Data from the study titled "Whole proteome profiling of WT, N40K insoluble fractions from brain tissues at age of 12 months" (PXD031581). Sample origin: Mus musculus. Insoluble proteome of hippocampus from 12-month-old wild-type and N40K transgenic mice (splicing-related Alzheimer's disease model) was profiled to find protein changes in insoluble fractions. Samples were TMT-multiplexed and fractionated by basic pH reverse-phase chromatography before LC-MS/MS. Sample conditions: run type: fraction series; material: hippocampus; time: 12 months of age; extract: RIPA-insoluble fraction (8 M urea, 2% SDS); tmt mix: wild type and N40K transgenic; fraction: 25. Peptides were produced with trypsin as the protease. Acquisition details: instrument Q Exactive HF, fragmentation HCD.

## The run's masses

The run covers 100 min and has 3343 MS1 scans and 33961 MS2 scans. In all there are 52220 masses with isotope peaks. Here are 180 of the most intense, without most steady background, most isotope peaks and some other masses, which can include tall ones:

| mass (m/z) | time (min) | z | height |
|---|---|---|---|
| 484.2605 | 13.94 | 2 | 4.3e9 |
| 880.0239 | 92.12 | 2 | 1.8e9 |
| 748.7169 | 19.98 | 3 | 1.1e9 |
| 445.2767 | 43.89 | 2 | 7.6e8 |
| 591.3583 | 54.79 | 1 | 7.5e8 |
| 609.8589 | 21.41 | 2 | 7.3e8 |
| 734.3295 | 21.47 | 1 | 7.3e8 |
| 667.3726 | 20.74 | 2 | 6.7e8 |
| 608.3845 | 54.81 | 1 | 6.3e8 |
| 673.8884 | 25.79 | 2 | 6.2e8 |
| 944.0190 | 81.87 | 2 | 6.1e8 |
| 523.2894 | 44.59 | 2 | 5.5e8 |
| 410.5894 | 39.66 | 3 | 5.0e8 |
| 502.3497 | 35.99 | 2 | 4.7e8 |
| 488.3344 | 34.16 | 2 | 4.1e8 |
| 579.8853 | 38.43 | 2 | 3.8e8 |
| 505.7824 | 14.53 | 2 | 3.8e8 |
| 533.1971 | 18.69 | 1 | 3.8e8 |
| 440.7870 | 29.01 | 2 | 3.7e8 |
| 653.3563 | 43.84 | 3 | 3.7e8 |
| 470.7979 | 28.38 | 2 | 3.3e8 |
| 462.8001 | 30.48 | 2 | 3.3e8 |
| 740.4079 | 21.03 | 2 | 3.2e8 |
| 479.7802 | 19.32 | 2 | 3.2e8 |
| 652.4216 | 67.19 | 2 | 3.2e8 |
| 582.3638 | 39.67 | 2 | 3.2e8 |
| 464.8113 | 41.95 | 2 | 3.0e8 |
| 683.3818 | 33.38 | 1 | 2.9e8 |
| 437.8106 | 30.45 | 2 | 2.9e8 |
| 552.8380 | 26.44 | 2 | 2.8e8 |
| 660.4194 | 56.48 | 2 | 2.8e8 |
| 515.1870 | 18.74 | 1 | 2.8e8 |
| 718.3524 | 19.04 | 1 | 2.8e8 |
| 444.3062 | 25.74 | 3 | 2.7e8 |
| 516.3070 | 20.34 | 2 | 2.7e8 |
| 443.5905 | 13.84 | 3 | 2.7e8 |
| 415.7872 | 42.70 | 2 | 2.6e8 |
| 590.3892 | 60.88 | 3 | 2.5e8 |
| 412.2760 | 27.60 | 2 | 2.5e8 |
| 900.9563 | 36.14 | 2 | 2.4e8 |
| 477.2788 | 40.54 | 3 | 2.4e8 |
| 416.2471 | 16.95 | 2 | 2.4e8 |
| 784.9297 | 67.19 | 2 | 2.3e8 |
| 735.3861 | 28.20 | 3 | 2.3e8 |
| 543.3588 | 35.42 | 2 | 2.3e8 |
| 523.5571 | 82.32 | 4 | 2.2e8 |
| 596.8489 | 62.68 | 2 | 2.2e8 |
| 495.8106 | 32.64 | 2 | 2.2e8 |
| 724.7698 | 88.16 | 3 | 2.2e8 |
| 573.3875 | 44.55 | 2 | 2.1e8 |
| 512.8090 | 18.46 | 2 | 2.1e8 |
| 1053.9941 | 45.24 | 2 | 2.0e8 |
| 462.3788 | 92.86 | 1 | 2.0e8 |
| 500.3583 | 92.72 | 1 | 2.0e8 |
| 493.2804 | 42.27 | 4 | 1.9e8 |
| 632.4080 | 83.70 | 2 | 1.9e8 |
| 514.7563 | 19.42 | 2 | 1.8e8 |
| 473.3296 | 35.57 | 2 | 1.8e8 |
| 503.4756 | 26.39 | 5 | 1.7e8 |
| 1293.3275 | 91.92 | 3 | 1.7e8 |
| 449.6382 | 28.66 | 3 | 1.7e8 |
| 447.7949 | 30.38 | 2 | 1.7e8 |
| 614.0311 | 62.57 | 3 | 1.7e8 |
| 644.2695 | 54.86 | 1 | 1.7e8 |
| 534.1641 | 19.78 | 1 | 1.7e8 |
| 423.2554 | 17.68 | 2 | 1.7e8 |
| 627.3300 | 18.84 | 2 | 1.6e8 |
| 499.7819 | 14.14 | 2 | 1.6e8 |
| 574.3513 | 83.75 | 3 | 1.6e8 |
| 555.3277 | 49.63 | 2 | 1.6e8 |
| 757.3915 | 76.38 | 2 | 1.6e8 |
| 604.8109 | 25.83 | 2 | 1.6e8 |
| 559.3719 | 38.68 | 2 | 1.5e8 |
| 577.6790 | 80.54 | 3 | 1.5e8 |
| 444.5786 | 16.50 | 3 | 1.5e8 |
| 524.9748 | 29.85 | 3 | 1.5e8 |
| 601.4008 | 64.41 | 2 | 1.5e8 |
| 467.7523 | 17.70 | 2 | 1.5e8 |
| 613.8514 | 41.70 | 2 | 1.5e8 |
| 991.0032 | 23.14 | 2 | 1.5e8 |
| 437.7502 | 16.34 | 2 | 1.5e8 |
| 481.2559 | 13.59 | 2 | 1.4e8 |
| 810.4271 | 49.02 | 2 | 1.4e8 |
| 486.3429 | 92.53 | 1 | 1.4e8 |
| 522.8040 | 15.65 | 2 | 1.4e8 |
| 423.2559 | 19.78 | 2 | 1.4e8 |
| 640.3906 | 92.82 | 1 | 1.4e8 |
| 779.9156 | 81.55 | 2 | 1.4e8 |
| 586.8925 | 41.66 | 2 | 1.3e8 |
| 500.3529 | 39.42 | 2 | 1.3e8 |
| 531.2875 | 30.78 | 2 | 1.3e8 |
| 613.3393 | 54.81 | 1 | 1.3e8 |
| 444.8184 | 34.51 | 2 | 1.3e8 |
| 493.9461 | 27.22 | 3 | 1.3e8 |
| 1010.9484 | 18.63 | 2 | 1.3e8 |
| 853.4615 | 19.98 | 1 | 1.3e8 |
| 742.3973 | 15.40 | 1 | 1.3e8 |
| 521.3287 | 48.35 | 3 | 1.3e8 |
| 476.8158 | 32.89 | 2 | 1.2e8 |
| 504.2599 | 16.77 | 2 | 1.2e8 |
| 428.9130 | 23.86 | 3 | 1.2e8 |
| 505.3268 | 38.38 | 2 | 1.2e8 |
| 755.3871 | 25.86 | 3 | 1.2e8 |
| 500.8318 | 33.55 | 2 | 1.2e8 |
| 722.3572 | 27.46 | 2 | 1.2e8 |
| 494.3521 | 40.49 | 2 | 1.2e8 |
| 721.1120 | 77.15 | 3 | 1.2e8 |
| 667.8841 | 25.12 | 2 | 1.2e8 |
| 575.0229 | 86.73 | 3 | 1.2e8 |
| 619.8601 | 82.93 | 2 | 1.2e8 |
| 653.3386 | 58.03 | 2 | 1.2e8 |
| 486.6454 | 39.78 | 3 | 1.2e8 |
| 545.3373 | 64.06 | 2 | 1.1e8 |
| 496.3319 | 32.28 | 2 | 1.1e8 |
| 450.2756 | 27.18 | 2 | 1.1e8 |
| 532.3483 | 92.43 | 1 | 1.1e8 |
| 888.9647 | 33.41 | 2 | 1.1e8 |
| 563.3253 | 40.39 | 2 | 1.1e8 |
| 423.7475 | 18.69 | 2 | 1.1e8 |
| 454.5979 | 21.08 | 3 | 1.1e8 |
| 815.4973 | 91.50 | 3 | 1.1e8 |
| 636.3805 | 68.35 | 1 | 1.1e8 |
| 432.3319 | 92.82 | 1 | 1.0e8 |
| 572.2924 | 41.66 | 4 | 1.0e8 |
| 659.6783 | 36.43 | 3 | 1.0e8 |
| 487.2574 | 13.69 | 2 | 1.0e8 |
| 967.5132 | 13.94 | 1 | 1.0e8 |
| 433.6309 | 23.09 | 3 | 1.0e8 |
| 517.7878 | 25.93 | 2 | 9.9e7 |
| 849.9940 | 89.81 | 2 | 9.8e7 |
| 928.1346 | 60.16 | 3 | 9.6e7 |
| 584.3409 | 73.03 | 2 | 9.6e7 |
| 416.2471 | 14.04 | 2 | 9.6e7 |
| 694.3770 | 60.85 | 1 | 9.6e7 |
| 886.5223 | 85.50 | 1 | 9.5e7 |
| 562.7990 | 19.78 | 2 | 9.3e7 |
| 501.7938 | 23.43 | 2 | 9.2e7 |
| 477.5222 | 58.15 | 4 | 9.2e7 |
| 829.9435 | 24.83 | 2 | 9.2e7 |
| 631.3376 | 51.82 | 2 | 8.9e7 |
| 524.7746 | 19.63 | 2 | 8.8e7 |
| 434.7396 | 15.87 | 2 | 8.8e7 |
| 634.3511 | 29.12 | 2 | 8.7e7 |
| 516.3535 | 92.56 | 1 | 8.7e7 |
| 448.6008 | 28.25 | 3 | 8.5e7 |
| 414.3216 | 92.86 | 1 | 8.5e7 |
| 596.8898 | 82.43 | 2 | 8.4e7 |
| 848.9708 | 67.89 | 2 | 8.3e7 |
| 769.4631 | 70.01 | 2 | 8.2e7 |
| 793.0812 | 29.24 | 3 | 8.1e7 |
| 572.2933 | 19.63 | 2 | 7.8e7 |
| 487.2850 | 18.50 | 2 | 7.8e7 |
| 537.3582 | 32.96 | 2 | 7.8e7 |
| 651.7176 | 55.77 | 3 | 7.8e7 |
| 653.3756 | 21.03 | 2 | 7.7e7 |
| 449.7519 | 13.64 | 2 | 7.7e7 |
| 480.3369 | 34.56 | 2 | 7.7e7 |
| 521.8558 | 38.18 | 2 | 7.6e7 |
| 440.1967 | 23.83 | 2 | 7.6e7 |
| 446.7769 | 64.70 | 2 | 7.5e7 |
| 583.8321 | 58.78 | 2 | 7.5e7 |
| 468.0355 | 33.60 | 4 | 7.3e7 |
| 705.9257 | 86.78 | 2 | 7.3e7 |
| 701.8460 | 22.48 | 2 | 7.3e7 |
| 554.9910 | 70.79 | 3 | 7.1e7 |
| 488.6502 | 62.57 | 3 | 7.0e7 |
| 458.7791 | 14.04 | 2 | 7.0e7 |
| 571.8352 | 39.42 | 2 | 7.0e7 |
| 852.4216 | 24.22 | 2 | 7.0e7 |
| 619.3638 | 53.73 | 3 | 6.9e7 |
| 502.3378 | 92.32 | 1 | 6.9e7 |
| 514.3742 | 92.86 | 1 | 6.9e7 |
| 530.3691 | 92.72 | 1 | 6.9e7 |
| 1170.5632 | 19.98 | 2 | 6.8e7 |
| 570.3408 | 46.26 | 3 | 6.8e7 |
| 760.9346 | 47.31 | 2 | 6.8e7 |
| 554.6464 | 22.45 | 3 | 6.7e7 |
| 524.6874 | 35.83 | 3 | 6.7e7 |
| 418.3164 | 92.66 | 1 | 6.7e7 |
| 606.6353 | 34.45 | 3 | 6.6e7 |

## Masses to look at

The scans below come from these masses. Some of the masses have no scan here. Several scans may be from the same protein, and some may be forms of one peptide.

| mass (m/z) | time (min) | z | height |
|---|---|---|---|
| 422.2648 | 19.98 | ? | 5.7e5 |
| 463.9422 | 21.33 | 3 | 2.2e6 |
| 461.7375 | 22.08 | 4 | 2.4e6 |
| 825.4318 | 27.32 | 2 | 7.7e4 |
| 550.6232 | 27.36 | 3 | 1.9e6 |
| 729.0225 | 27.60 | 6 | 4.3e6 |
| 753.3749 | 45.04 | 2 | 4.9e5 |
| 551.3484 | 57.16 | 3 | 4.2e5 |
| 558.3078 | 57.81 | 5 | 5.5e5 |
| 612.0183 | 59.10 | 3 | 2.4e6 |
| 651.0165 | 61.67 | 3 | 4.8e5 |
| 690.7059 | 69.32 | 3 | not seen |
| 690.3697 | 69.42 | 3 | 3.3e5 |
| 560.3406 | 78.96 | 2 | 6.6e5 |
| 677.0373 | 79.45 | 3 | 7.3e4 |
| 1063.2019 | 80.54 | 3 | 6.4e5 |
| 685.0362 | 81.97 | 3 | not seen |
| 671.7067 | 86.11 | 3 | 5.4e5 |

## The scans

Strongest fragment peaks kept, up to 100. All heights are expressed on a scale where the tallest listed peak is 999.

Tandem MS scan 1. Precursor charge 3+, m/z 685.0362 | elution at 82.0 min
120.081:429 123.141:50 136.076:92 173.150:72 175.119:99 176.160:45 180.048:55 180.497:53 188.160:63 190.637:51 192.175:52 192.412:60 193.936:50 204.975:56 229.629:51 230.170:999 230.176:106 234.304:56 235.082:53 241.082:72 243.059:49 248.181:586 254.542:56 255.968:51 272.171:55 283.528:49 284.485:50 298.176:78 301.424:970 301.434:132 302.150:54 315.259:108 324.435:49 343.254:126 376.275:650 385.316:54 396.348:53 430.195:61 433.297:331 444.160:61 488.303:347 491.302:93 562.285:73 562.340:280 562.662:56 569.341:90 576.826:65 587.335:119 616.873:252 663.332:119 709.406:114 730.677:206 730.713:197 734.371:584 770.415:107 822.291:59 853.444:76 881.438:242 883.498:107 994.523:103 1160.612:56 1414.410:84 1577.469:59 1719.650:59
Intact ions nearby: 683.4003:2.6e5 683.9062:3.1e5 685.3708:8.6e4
Fragment assignments: 376.275 = y1; 491.302 = y2; 562.340 = y3; 709.406 = y4; 562.285 = b3; 663.332 = b4; 734.371 = b5; 881.438 = b6; 994.523 = b7; 853.444 = a6; 120.081 = imm F; 230.170 = intact tag
Best candidate: [TMT6plex]-MSNTAFIVNHFADK[TMT6plex]
Confidence in the match: high, 99%

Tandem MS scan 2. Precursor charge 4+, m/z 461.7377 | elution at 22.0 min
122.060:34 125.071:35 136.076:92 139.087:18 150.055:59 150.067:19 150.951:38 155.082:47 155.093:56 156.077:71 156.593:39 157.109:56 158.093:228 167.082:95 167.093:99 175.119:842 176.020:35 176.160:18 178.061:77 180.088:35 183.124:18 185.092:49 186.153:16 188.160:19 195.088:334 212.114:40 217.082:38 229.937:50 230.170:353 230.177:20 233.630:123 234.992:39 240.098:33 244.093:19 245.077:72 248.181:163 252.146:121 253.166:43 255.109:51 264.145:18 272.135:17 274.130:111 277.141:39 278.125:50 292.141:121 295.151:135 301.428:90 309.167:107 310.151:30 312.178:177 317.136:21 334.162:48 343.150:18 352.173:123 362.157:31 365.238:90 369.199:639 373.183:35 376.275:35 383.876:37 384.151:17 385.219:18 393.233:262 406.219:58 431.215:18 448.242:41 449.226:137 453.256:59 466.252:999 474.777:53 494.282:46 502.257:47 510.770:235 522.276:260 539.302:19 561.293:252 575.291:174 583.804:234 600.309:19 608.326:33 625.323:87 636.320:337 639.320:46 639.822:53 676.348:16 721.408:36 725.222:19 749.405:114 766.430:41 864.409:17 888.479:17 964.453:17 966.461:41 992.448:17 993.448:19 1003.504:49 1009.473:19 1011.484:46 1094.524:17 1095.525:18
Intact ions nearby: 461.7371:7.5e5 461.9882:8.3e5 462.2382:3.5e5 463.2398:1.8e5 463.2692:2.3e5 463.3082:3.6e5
Fragment assignments: 175.119 = y1; 312.178 = y2; 156.593 = y2^2; 369.199 = y3; 466.252 = y4; 233.630 = y4^2; 1095.525 = y9; 393.233 = b1; 522.276 = b2; 636.320 = b3; 749.405 = b4; 453.256 = b5^2; 510.770 = b6^2; 575.291 = b7^2; 639.320 = b8^2; 157.109 = y1-H2O; 158.093 = y1-NH3; 295.151 = y2-NH3; 352.173 = y3-NH3; 448.242 = y4-H2O; 449.226 = y4-NH3; 888.479 = b5-NH3; 1003.504 = b6-NH3; 502.257 = b6-NH3^2; 365.238 = a1; 494.282 = a2; 608.326 = a3; 721.408 = a4; 155.082 = PG internal; 167.093 = GH-CO internal; 195.088 = GH internal; 217.082 = DE-CO internal; 244.093 = EN internal; 245.077 = DE internal; 272.135 = RD internal; 292.141 = PGH internal; 385.219 = LRD internal; 136.076 = imm Y; 230.170 = intact tag; 639.822 = b8^2 isotope
Best candidate: [TMT6plex]-YENLRDEQTPGHR
Confidence in the match: high, 99%

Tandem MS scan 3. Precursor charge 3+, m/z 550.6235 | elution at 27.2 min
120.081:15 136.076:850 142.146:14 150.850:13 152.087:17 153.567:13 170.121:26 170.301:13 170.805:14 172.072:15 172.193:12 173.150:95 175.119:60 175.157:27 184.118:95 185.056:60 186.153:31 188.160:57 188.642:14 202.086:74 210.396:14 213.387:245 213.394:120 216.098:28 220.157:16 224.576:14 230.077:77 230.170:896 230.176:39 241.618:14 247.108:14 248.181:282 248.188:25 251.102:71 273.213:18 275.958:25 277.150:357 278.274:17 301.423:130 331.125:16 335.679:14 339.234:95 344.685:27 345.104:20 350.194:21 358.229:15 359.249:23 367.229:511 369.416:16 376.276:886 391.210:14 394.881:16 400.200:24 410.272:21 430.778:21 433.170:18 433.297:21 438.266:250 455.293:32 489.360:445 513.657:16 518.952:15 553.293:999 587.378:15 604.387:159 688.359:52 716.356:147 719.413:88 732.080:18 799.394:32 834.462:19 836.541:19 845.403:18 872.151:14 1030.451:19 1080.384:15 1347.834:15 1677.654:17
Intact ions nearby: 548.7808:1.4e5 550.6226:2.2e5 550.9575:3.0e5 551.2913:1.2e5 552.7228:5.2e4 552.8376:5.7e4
Fragment assignments: 376.276 = y1; 188.642 = y1^2; 489.360 = y2; 604.387 = y3; 719.413 = y4; 367.229 = b1; 184.118 = b1^2; 438.266 = b2; 553.293 = b3; 277.150 = b3^2; 716.356 = b4; 359.249 = y1-NH3; 799.394 = b5-H2O; 400.200 = b5-H2O^2; 339.234 = a1; 410.272 = a2; 688.359 = a4; 216.098 = TN internal; 230.077 = ND internal; 331.125 = TND internal; 345.104 = NDD internal; 136.076 = imm Y; 230.170 = intact tag
Best candidate: [TMT6plex]-HADYTNDDLK[TMT6plex]
Confidence in the match: high, 99%

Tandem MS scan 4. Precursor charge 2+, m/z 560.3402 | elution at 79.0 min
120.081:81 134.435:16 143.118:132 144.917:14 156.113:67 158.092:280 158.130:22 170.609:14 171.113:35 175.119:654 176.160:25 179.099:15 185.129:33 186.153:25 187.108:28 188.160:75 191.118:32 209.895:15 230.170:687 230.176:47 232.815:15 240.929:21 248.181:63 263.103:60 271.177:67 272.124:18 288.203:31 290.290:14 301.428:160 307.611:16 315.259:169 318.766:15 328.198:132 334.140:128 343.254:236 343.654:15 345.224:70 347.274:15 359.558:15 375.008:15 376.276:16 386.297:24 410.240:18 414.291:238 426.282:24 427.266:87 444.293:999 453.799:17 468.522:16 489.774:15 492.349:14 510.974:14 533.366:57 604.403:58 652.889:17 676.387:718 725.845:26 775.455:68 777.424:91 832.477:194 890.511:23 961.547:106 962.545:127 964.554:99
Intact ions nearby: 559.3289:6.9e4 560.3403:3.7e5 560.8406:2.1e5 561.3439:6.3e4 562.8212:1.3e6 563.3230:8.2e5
Fragment assignments: 175.119 = y1; 288.203 = y2; 345.224 = y3; 444.293 = y4; 777.424 = y7; 343.254 = b1; 414.291 = b2; 676.387 = b4; 775.455 = b5; 832.477 = b6; 158.092 = y1-NH3; 271.177 = y2-NH3; 328.198 = y3-NH3; 426.282 = y4-H2O; 427.266 = y4-NH3; 315.259 = a1; 386.297 = a2; 533.366 = a3; 143.118 = GL-CO internal; 171.113 = GL internal; 263.103 = FD internal; 272.124 = DVG internal; 334.140 = AFD internal; 120.081 = imm F; 230.170 = intact tag
Best candidate: [TMT6plex]-LAFDVGLR
Confidence in the match: fairly high, 90%

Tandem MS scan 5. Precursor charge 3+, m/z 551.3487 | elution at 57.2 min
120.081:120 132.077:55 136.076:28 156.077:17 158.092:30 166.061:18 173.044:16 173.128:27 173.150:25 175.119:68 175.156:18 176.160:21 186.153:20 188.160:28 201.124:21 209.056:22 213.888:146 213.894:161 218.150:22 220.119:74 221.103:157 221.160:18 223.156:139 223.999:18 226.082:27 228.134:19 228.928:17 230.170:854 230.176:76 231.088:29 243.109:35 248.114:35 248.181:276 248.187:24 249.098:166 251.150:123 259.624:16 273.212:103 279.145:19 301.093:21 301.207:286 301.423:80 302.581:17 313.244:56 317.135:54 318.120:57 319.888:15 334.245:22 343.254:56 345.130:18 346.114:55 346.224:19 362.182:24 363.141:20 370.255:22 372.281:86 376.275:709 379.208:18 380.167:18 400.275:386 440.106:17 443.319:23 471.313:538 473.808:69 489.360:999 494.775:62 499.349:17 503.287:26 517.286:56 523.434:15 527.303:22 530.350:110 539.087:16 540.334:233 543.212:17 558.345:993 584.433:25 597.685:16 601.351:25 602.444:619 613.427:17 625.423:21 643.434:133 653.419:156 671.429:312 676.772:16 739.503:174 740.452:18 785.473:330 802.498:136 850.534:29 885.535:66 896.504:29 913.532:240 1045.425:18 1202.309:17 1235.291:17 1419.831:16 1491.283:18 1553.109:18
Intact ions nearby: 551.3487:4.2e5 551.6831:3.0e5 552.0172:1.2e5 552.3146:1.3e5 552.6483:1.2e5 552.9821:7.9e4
Fragment assignments: 376.275 = y1; 489.360 = y2; 602.444 = y3; 739.503 = y4; 370.255 = y4^2; 301.207 = b1; 400.275 = b2; 471.313 = b3; 558.345 = b4; 671.429 = b5; 785.473 = b6; 913.532 = b7; 584.433 = y3-H2O; 850.534 = y5-NH3; 540.334 = b4-H2O; 653.419 = b5-H2O; 896.504 = b7-NH3; 517.286 = b8-NH3^2; 273.212 = a1; 372.281 = a2; 443.319 = a3; 530.350 = a4; 643.434 = a5; 885.535 = a7; 173.128 = SI-CO internal; 201.124 = SI internal; 223.156 = HL-CO internal; 228.134 = IN internal; 243.109 = NQ internal; 251.150 = HL internal; 379.208 = QHL internal; 380.167 = NQH internal; 230.170 = intact tag
Best candidate: [TMT6plex]-AVASINQHLLK[TMT6plex]
Confidence in the match: high, 99%

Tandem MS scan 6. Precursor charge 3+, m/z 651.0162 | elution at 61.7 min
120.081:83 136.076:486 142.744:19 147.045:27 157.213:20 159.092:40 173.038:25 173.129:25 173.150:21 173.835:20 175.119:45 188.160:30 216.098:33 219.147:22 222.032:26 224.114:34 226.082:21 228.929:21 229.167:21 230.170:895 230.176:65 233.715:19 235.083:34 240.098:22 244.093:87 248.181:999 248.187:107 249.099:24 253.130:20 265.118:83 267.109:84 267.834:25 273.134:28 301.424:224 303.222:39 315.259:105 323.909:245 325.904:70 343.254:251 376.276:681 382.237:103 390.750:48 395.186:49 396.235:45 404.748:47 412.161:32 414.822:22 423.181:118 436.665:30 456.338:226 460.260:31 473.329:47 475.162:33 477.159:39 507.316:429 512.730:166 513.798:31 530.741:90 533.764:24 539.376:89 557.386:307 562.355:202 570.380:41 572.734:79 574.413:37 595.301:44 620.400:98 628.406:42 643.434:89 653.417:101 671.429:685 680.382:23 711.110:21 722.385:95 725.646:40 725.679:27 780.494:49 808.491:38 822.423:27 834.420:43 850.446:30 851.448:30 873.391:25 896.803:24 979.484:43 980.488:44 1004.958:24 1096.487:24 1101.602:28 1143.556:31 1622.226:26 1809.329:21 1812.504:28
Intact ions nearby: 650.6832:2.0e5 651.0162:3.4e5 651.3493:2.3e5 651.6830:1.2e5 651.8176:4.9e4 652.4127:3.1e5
Fragment assignments: 376.276 = y1; 562.355 = y2; 722.385 = y3; 850.446 = y4; 979.484 = y5; 343.254 = b1; 456.338 = b2; 557.386 = b3; 671.429 = b4; 808.491 = b5; 404.748 = b5^2; 539.376 = b3-H2O; 653.417 = b4-H2O; 396.235 = b5-NH3^2; 315.259 = a1; 643.434 = a4; 780.494 = a5; 136.076 = imm Y; 159.092 = imm W; 230.170 = intact tag; 851.448 = y4 isotope; 980.488 = y5 isotope
Best candidate: [TMT6plex]-LLTNHYEQC[Carbamidomethyl]WK[TMT6plex] at M+1
Confidence in the match: high, 99%

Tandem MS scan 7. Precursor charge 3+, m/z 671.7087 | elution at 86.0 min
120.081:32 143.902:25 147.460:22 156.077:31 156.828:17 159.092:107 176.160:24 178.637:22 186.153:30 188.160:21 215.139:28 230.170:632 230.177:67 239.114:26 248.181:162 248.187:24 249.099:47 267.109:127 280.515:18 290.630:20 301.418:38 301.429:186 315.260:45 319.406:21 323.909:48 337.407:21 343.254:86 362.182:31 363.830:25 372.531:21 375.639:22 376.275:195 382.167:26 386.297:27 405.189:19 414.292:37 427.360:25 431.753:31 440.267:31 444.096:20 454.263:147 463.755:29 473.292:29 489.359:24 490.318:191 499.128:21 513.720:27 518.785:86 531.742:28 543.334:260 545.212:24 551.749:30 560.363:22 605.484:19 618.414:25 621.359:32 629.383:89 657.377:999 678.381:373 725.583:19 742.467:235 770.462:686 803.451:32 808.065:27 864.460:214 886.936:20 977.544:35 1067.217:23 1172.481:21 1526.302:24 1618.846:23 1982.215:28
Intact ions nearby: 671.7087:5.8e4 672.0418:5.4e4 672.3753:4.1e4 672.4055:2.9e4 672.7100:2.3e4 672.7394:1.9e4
Fragment assignments: 376.275 = y1; 490.318 = y2; 621.359 = y3; 678.381 = y4; 864.460 = y5; 977.544 = y6; 343.254 = b1; 414.292 = b2; 543.334 = b3; 657.377 = b4; 770.462 = b5; 454.263 = b6^2; 518.785 = b7^2; 473.292 = y2-NH3; 315.260 = a1; 386.297 = a2; 629.383 = a4; 742.467 = a5; 239.114 = HE-CO internal; 249.099 = HE-H2O internal; 267.109 = HE internal; 159.092 = imm W; 230.170 = intact tag
Best candidate: [TMT6plex]-LAENIHELWGMNK[TMT6plex]
Confidence in the match: high, 99%

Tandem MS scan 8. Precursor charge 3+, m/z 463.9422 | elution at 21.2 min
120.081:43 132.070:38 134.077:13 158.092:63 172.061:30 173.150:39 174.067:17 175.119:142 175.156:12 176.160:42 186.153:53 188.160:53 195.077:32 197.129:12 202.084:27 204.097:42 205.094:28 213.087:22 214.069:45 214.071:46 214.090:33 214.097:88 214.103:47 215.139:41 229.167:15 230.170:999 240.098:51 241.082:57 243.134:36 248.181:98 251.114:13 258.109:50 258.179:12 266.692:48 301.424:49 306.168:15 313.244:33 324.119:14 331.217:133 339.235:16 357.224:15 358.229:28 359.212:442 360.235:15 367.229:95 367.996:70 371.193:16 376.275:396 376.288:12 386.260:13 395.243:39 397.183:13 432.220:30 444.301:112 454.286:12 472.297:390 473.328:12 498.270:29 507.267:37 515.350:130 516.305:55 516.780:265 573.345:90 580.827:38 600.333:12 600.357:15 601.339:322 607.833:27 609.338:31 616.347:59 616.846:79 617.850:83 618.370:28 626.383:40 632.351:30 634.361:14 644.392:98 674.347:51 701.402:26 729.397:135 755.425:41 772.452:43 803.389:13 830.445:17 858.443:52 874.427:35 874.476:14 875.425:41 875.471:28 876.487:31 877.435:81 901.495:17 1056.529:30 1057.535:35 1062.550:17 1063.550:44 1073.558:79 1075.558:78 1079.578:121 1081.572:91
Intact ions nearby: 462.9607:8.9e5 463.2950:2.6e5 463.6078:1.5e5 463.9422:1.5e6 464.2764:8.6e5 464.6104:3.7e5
Fragment assignments: 376.275 = y1; 266.692 = y2^2; 395.243 = y4^2; 516.305 = y6^2; 359.212 = b1; 472.297 = b2; 601.339 = b3; 729.397 = b4; 858.443 = b5; 515.350 = y2-NH3; 258.179 = y2-NH3^2; 644.392 = y3-NH3; 772.452 = y4-NH3; 901.495 = y5-NH3; 454.286 = b2-H2O; 444.301 = a2; 573.345 = a3; 701.402 = a4; 830.445 = a5; 371.193 = LEQ internal; 230.170 = intact tag
Best candidate: [TMT6plex]-ELEQERK[TMT6plex]
Confidence in the match: fairly high, 85%

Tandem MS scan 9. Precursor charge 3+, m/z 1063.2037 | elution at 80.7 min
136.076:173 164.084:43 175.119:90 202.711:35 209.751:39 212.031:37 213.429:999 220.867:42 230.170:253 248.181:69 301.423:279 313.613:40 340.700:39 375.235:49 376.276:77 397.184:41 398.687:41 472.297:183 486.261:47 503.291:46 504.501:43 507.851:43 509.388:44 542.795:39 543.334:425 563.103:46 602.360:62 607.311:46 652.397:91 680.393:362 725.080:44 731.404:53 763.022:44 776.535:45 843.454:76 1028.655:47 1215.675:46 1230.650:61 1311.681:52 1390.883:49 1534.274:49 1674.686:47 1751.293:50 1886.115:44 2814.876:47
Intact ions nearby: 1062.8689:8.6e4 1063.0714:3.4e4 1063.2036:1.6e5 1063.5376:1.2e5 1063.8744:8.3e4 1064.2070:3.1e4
Fragment assignments: 175.119 = y1; 375.235 = y3; 503.291 = y4; 602.360 = y5; 731.404 = y6; 472.297 = b2; 543.334 = b3; 680.393 = b4; 340.700 = b4^2; 843.454 = b5; 486.261 = b6^2; 607.311 = b8^2; 652.397 = a4; 136.076 = imm Y; 230.170 = intact tag
Best candidate: [TMT6plex]-ELAHYQQNQEADTSLQLQEEVQSLR at M+1
Confidence in the match: fairly high, 85%

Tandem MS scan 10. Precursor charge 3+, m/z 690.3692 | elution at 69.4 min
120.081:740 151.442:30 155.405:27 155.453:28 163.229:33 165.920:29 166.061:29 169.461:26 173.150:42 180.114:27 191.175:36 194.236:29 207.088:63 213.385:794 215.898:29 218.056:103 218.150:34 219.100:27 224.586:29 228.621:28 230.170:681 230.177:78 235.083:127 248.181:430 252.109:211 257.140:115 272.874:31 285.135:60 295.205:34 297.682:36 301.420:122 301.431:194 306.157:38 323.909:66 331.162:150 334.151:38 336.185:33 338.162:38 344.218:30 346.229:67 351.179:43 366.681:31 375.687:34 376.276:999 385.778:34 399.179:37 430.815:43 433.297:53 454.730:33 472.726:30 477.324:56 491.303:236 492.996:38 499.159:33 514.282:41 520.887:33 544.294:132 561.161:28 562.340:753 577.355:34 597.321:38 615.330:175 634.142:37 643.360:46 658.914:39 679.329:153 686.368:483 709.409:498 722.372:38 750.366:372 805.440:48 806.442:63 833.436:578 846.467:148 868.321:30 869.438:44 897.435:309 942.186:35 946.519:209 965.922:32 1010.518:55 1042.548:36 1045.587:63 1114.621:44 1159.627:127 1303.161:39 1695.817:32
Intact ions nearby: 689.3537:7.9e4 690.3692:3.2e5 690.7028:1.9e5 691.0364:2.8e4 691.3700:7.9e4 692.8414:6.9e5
Against scan 1, this peptide measures about 16.00 Da heavier. Recurring here: that scan's y1, y2, y3 and y4. Shifted by that mass: that scan's b4 to 679.329, b5 to 750.366, b6 to 897.435, b7 to 1010.518.
Fragment assignments: 376.276 = y1; 491.303 = y2; 562.340 = y3; 709.409 = y4; 846.467 = y5; 679.329 = b4; 750.366 = b5; 897.435 = b6; 1010.518 = b7; 1042.548 = y7-NH3; 514.282 = b3-CH4SO; 615.330 = b4-CH4SO; 686.368 = b5-CH4SO; 833.436 = b6-CH4SO; 946.519 = b7-CH4SO; 1045.587 = b8-CH4SO; 1159.627 = b9-CH4SO; 722.372 = a5; 869.438 = a6; 351.179 = VNH internal; 399.179 = NHF internal; 120.081 = imm F; 230.170 = intact tag
Best candidate: [TMT6plex]-M[Oxidation]SNTAFIVNHFADK[TMT6plex]
Confidence in the match: high, 99%

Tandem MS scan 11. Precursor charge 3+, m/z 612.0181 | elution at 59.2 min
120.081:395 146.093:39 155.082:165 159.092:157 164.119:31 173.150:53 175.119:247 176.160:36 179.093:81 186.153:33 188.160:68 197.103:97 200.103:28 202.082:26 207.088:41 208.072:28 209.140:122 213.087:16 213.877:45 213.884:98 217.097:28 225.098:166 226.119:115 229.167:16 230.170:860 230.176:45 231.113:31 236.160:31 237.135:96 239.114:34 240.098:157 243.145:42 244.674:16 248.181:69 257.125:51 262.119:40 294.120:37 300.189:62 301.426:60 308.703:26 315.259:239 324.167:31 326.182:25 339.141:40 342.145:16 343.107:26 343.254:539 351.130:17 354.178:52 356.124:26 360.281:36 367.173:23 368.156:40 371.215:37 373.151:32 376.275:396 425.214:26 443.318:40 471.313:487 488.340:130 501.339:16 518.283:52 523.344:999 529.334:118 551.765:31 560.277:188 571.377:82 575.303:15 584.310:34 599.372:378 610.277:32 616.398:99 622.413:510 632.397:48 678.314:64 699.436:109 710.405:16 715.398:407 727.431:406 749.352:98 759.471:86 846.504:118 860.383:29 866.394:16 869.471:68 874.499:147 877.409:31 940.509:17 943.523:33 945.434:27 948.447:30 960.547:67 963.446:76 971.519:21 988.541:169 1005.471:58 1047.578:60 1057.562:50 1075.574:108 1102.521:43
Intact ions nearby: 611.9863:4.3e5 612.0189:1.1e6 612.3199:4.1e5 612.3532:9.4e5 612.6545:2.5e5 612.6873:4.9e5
Fragment assignments: 376.275 = y1; 523.344 = y2; 622.413 = y3; 759.471 = y4; 846.504 = y5; 960.547 = y6; 343.254 = b1; 471.313 = b2; 599.372 = b3; 727.431 = b4; 874.499 = b5; 988.541 = b6; 1075.574 = b7; 943.523 = y6-NH3; 710.405 = b4-NH3; 971.519 = b6-NH3; 1057.562 = b7-H2O; 315.259 = a1; 443.318 = a2; 571.377 = a3; 699.436 = a4; 1047.578 = a7; 197.103 = SH-CO internal; 202.082 = NS internal; 207.088 = SH-H2O internal; 209.140 = HV-CO internal; 225.098 = SH internal; 237.135 = HV internal; 257.125 = QQ internal; 262.119 = FN internal; 324.167 = SHV internal; 339.141 = NSH internal; 120.081 = imm F; 230.170 = intact tag
Best candidate: [TMT6plex]-LQQQFNSHVFK[TMT6plex]
Confidence in the match: high, 99%

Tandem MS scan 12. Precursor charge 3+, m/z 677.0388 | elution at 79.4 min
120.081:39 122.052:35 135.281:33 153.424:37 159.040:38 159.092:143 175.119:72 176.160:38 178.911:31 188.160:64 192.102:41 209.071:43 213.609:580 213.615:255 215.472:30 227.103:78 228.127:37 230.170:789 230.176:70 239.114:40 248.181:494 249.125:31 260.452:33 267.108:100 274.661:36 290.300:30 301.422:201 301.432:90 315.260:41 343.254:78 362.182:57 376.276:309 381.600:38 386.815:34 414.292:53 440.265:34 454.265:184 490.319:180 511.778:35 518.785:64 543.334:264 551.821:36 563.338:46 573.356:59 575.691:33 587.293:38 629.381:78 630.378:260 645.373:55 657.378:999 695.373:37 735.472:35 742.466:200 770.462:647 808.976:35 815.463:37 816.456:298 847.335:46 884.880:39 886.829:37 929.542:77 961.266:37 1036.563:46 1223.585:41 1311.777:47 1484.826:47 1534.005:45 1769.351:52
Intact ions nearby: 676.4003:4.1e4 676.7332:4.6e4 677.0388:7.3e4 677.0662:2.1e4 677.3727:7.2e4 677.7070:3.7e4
Compared with scan 7, the neutral mass is about 15.99 Da heavier. Shared peaks include scan 7's b2, b3, b4, b5, b6^2, b7^2, y1 and y2.
Fragment assignments: 376.276 = y1; 490.319 = y2; 343.254 = b1; 414.292 = b2; 543.334 = b3; 657.378 = b4; 770.462 = b5; 454.265 = b6^2; 1036.563 = b7; 518.785 = b7^2; 573.356 = y3-CH4SO; 630.378 = y4-CH4SO; 816.456 = y5-CH4SO; 929.542 = y6-CH4SO; 315.260 = a1; 629.381 = a4; 742.466 = a5; 159.092 = imm W; 230.170 = intact tag
Best candidate: [TMT6plex]-LAENIHELWGM[Oxidation]NK[TMT6plex]
Confidence in the match: high, 99%

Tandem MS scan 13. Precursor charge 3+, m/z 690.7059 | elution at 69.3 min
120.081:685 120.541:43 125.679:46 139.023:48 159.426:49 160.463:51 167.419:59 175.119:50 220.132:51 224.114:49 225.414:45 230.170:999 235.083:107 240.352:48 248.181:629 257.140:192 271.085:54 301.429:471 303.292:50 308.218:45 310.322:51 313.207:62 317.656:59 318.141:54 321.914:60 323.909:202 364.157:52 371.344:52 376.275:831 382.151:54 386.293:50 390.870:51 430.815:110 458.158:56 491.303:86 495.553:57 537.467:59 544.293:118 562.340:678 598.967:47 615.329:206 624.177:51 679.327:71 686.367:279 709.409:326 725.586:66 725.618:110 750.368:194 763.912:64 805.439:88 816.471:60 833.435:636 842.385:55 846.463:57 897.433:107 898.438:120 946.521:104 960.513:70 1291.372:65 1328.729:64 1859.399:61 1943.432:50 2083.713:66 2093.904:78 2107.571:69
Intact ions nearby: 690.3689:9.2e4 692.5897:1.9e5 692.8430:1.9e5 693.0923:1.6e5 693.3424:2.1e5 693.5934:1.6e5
Fragment assignments: 376.275 = y1; 491.303 = y2; 562.340 = y3; 709.409 = y4; 846.463 = y5; 960.513 = y6; 679.327 = b4; 750.368 = b5; 897.433 = b6; 615.329 = b4-CH4SO; 686.367 = b5-CH4SO; 833.435 = b6-CH4SO; 946.521 = b7-CH4SO; 120.081 = imm F; 230.170 = intact tag; 898.438 = b6 isotope
Best candidate: [TMT6plex]-M[Oxidation]SNTAFIVNHFADK[TMT6plex] at M+1
Confidence in the match: high, 99%

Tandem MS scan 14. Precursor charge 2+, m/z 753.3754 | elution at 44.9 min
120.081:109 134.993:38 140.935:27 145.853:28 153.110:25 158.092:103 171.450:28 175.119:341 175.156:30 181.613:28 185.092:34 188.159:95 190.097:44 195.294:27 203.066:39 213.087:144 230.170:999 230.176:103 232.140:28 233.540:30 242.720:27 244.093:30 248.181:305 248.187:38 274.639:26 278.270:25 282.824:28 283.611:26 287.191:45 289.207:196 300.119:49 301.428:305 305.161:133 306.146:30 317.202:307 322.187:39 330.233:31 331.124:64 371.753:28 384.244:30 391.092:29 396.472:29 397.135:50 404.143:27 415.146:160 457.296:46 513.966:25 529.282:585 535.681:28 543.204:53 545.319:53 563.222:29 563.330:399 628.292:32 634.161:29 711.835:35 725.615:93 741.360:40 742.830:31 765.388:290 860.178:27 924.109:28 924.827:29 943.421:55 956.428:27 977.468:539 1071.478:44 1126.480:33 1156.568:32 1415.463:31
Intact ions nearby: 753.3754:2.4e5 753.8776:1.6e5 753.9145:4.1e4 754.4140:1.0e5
Fragment assignments: 175.119 = y1; 322.187 = y2; 563.330 = y4; 765.388 = y6; 977.468 = y8; 317.202 = b1; 529.282 = b3; 741.360 = b5; 943.421 = b7; 1071.478 = b8; 158.092 = y1-NH3; 305.161 = y2-NH3; 545.319 = y4-H2O; 289.207 = a1; 185.092 = PD-CO internal; 203.066 = DS internal; 213.087 = PD internal; 244.093 = DQ internal; 300.119 = PDS internal; 331.124 = SDQ internal; 415.146 = DPDS internal; 543.204 = PDSDQ internal; 120.081 = imm F; 230.170 = intact tag
Best candidate: [TMT6plex]-SPDPDSDQLFR
Confidence in the match: high, 99%

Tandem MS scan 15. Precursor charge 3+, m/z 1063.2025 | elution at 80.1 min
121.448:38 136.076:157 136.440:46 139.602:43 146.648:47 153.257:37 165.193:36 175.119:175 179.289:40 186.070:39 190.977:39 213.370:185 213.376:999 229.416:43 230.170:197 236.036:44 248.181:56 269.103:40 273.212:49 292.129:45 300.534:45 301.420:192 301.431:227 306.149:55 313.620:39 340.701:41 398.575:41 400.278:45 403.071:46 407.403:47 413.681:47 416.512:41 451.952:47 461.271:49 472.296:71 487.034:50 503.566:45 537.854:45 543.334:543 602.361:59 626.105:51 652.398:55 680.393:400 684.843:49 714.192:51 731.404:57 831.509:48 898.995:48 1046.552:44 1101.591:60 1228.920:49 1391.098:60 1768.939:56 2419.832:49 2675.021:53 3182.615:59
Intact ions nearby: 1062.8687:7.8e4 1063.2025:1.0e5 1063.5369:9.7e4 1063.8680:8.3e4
Fragment assignments: 175.119 = y1; 602.361 = y5; 731.404 = y6; 1101.591 = y9; 472.296 = b2; 543.334 = b3; 680.393 = b4; 340.701 = b4^2; 652.398 = a4; 136.076 = imm Y; 230.170 = intact tag
Best candidate: [TMT6plex]-ELAHYQQNQEADTSLQLQEEVQSLR at M+1
Confidence in the match: fairly high, 85%

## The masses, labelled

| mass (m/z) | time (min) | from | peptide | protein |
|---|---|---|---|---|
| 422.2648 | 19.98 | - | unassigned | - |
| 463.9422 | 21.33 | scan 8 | [TMT6plex]-ELEQERK[TMT6plex] | Myo5b (or a close relative) |
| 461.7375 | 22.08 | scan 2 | [TMT6plex]-YENLRDEQTPGHR | Myo5b |
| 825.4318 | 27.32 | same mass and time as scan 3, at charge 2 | [TMT6plex]-HADYTNDDLK[TMT6plex] | Myo5b |
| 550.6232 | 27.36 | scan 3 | [TMT6plex]-HADYTNDDLK[TMT6plex] | Myo5b |
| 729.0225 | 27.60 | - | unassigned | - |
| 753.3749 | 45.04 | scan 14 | [TMT6plex]-SPDPDSDQLFR | Ryr3 |
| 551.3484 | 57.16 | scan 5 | [TMT6plex]-AVASINQHLLK[TMT6plex] | Ryr3 |
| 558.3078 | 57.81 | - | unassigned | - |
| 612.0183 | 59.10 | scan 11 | [TMT6plex]-LQQQFNSHVFK[TMT6plex] | Myo5b |
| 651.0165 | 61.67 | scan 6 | [TMT6plex]-LLTNHYEQC[Carbamidomethyl]WK[TMT6plex] at M+1 | Ryr3 |
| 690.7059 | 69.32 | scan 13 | [TMT6plex]-M[Oxidation]SNTAFIVNHFADK[TMT6plex] at M+1 | Myo5b |
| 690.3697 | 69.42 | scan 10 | [TMT6plex]-M[Oxidation]SNTAFIVNHFADK[TMT6plex] | Myo5b |
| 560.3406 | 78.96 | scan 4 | [TMT6plex]-LAFDVGLR | Ryr3 |
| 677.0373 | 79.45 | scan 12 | [TMT6plex]-LAENIHELWGM[Oxidation]NK[TMT6plex] | Ryr3 |
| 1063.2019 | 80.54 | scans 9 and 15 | [TMT6plex]-ELAHYQQNQEADTSLQLQEEVQSLR at M+1 | Myo5b |
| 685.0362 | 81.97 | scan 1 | [TMT6plex]-MSNTAFIVNHFADK[TMT6plex] | Myo5b |
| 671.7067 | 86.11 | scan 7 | [TMT6plex]-LAENIHELWGMNK[TMT6plex] | Ryr3 |

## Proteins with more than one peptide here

- Scans 1, 2, 3, 8, 9, 10, 11, 13 and 15: 6 peptides of Unconventional myosin-Vb (Myo5b, P21271). These scans cover residues 462-472, 543-556, 966-990, 1083-1095, 1152-1158 and 1481-1490 of its 1818 residues. 1 of the peptides could also come from a close relative.
- Scans 4, 5, 6, 7, 12 and 14: 5 peptides of Ryanodine receptor 3 (Ryr3, A2AGL3). These scans cover residues 133-140, 727-737, 872-884, 2504-2514 and 3281-3291 of its 4863 residues.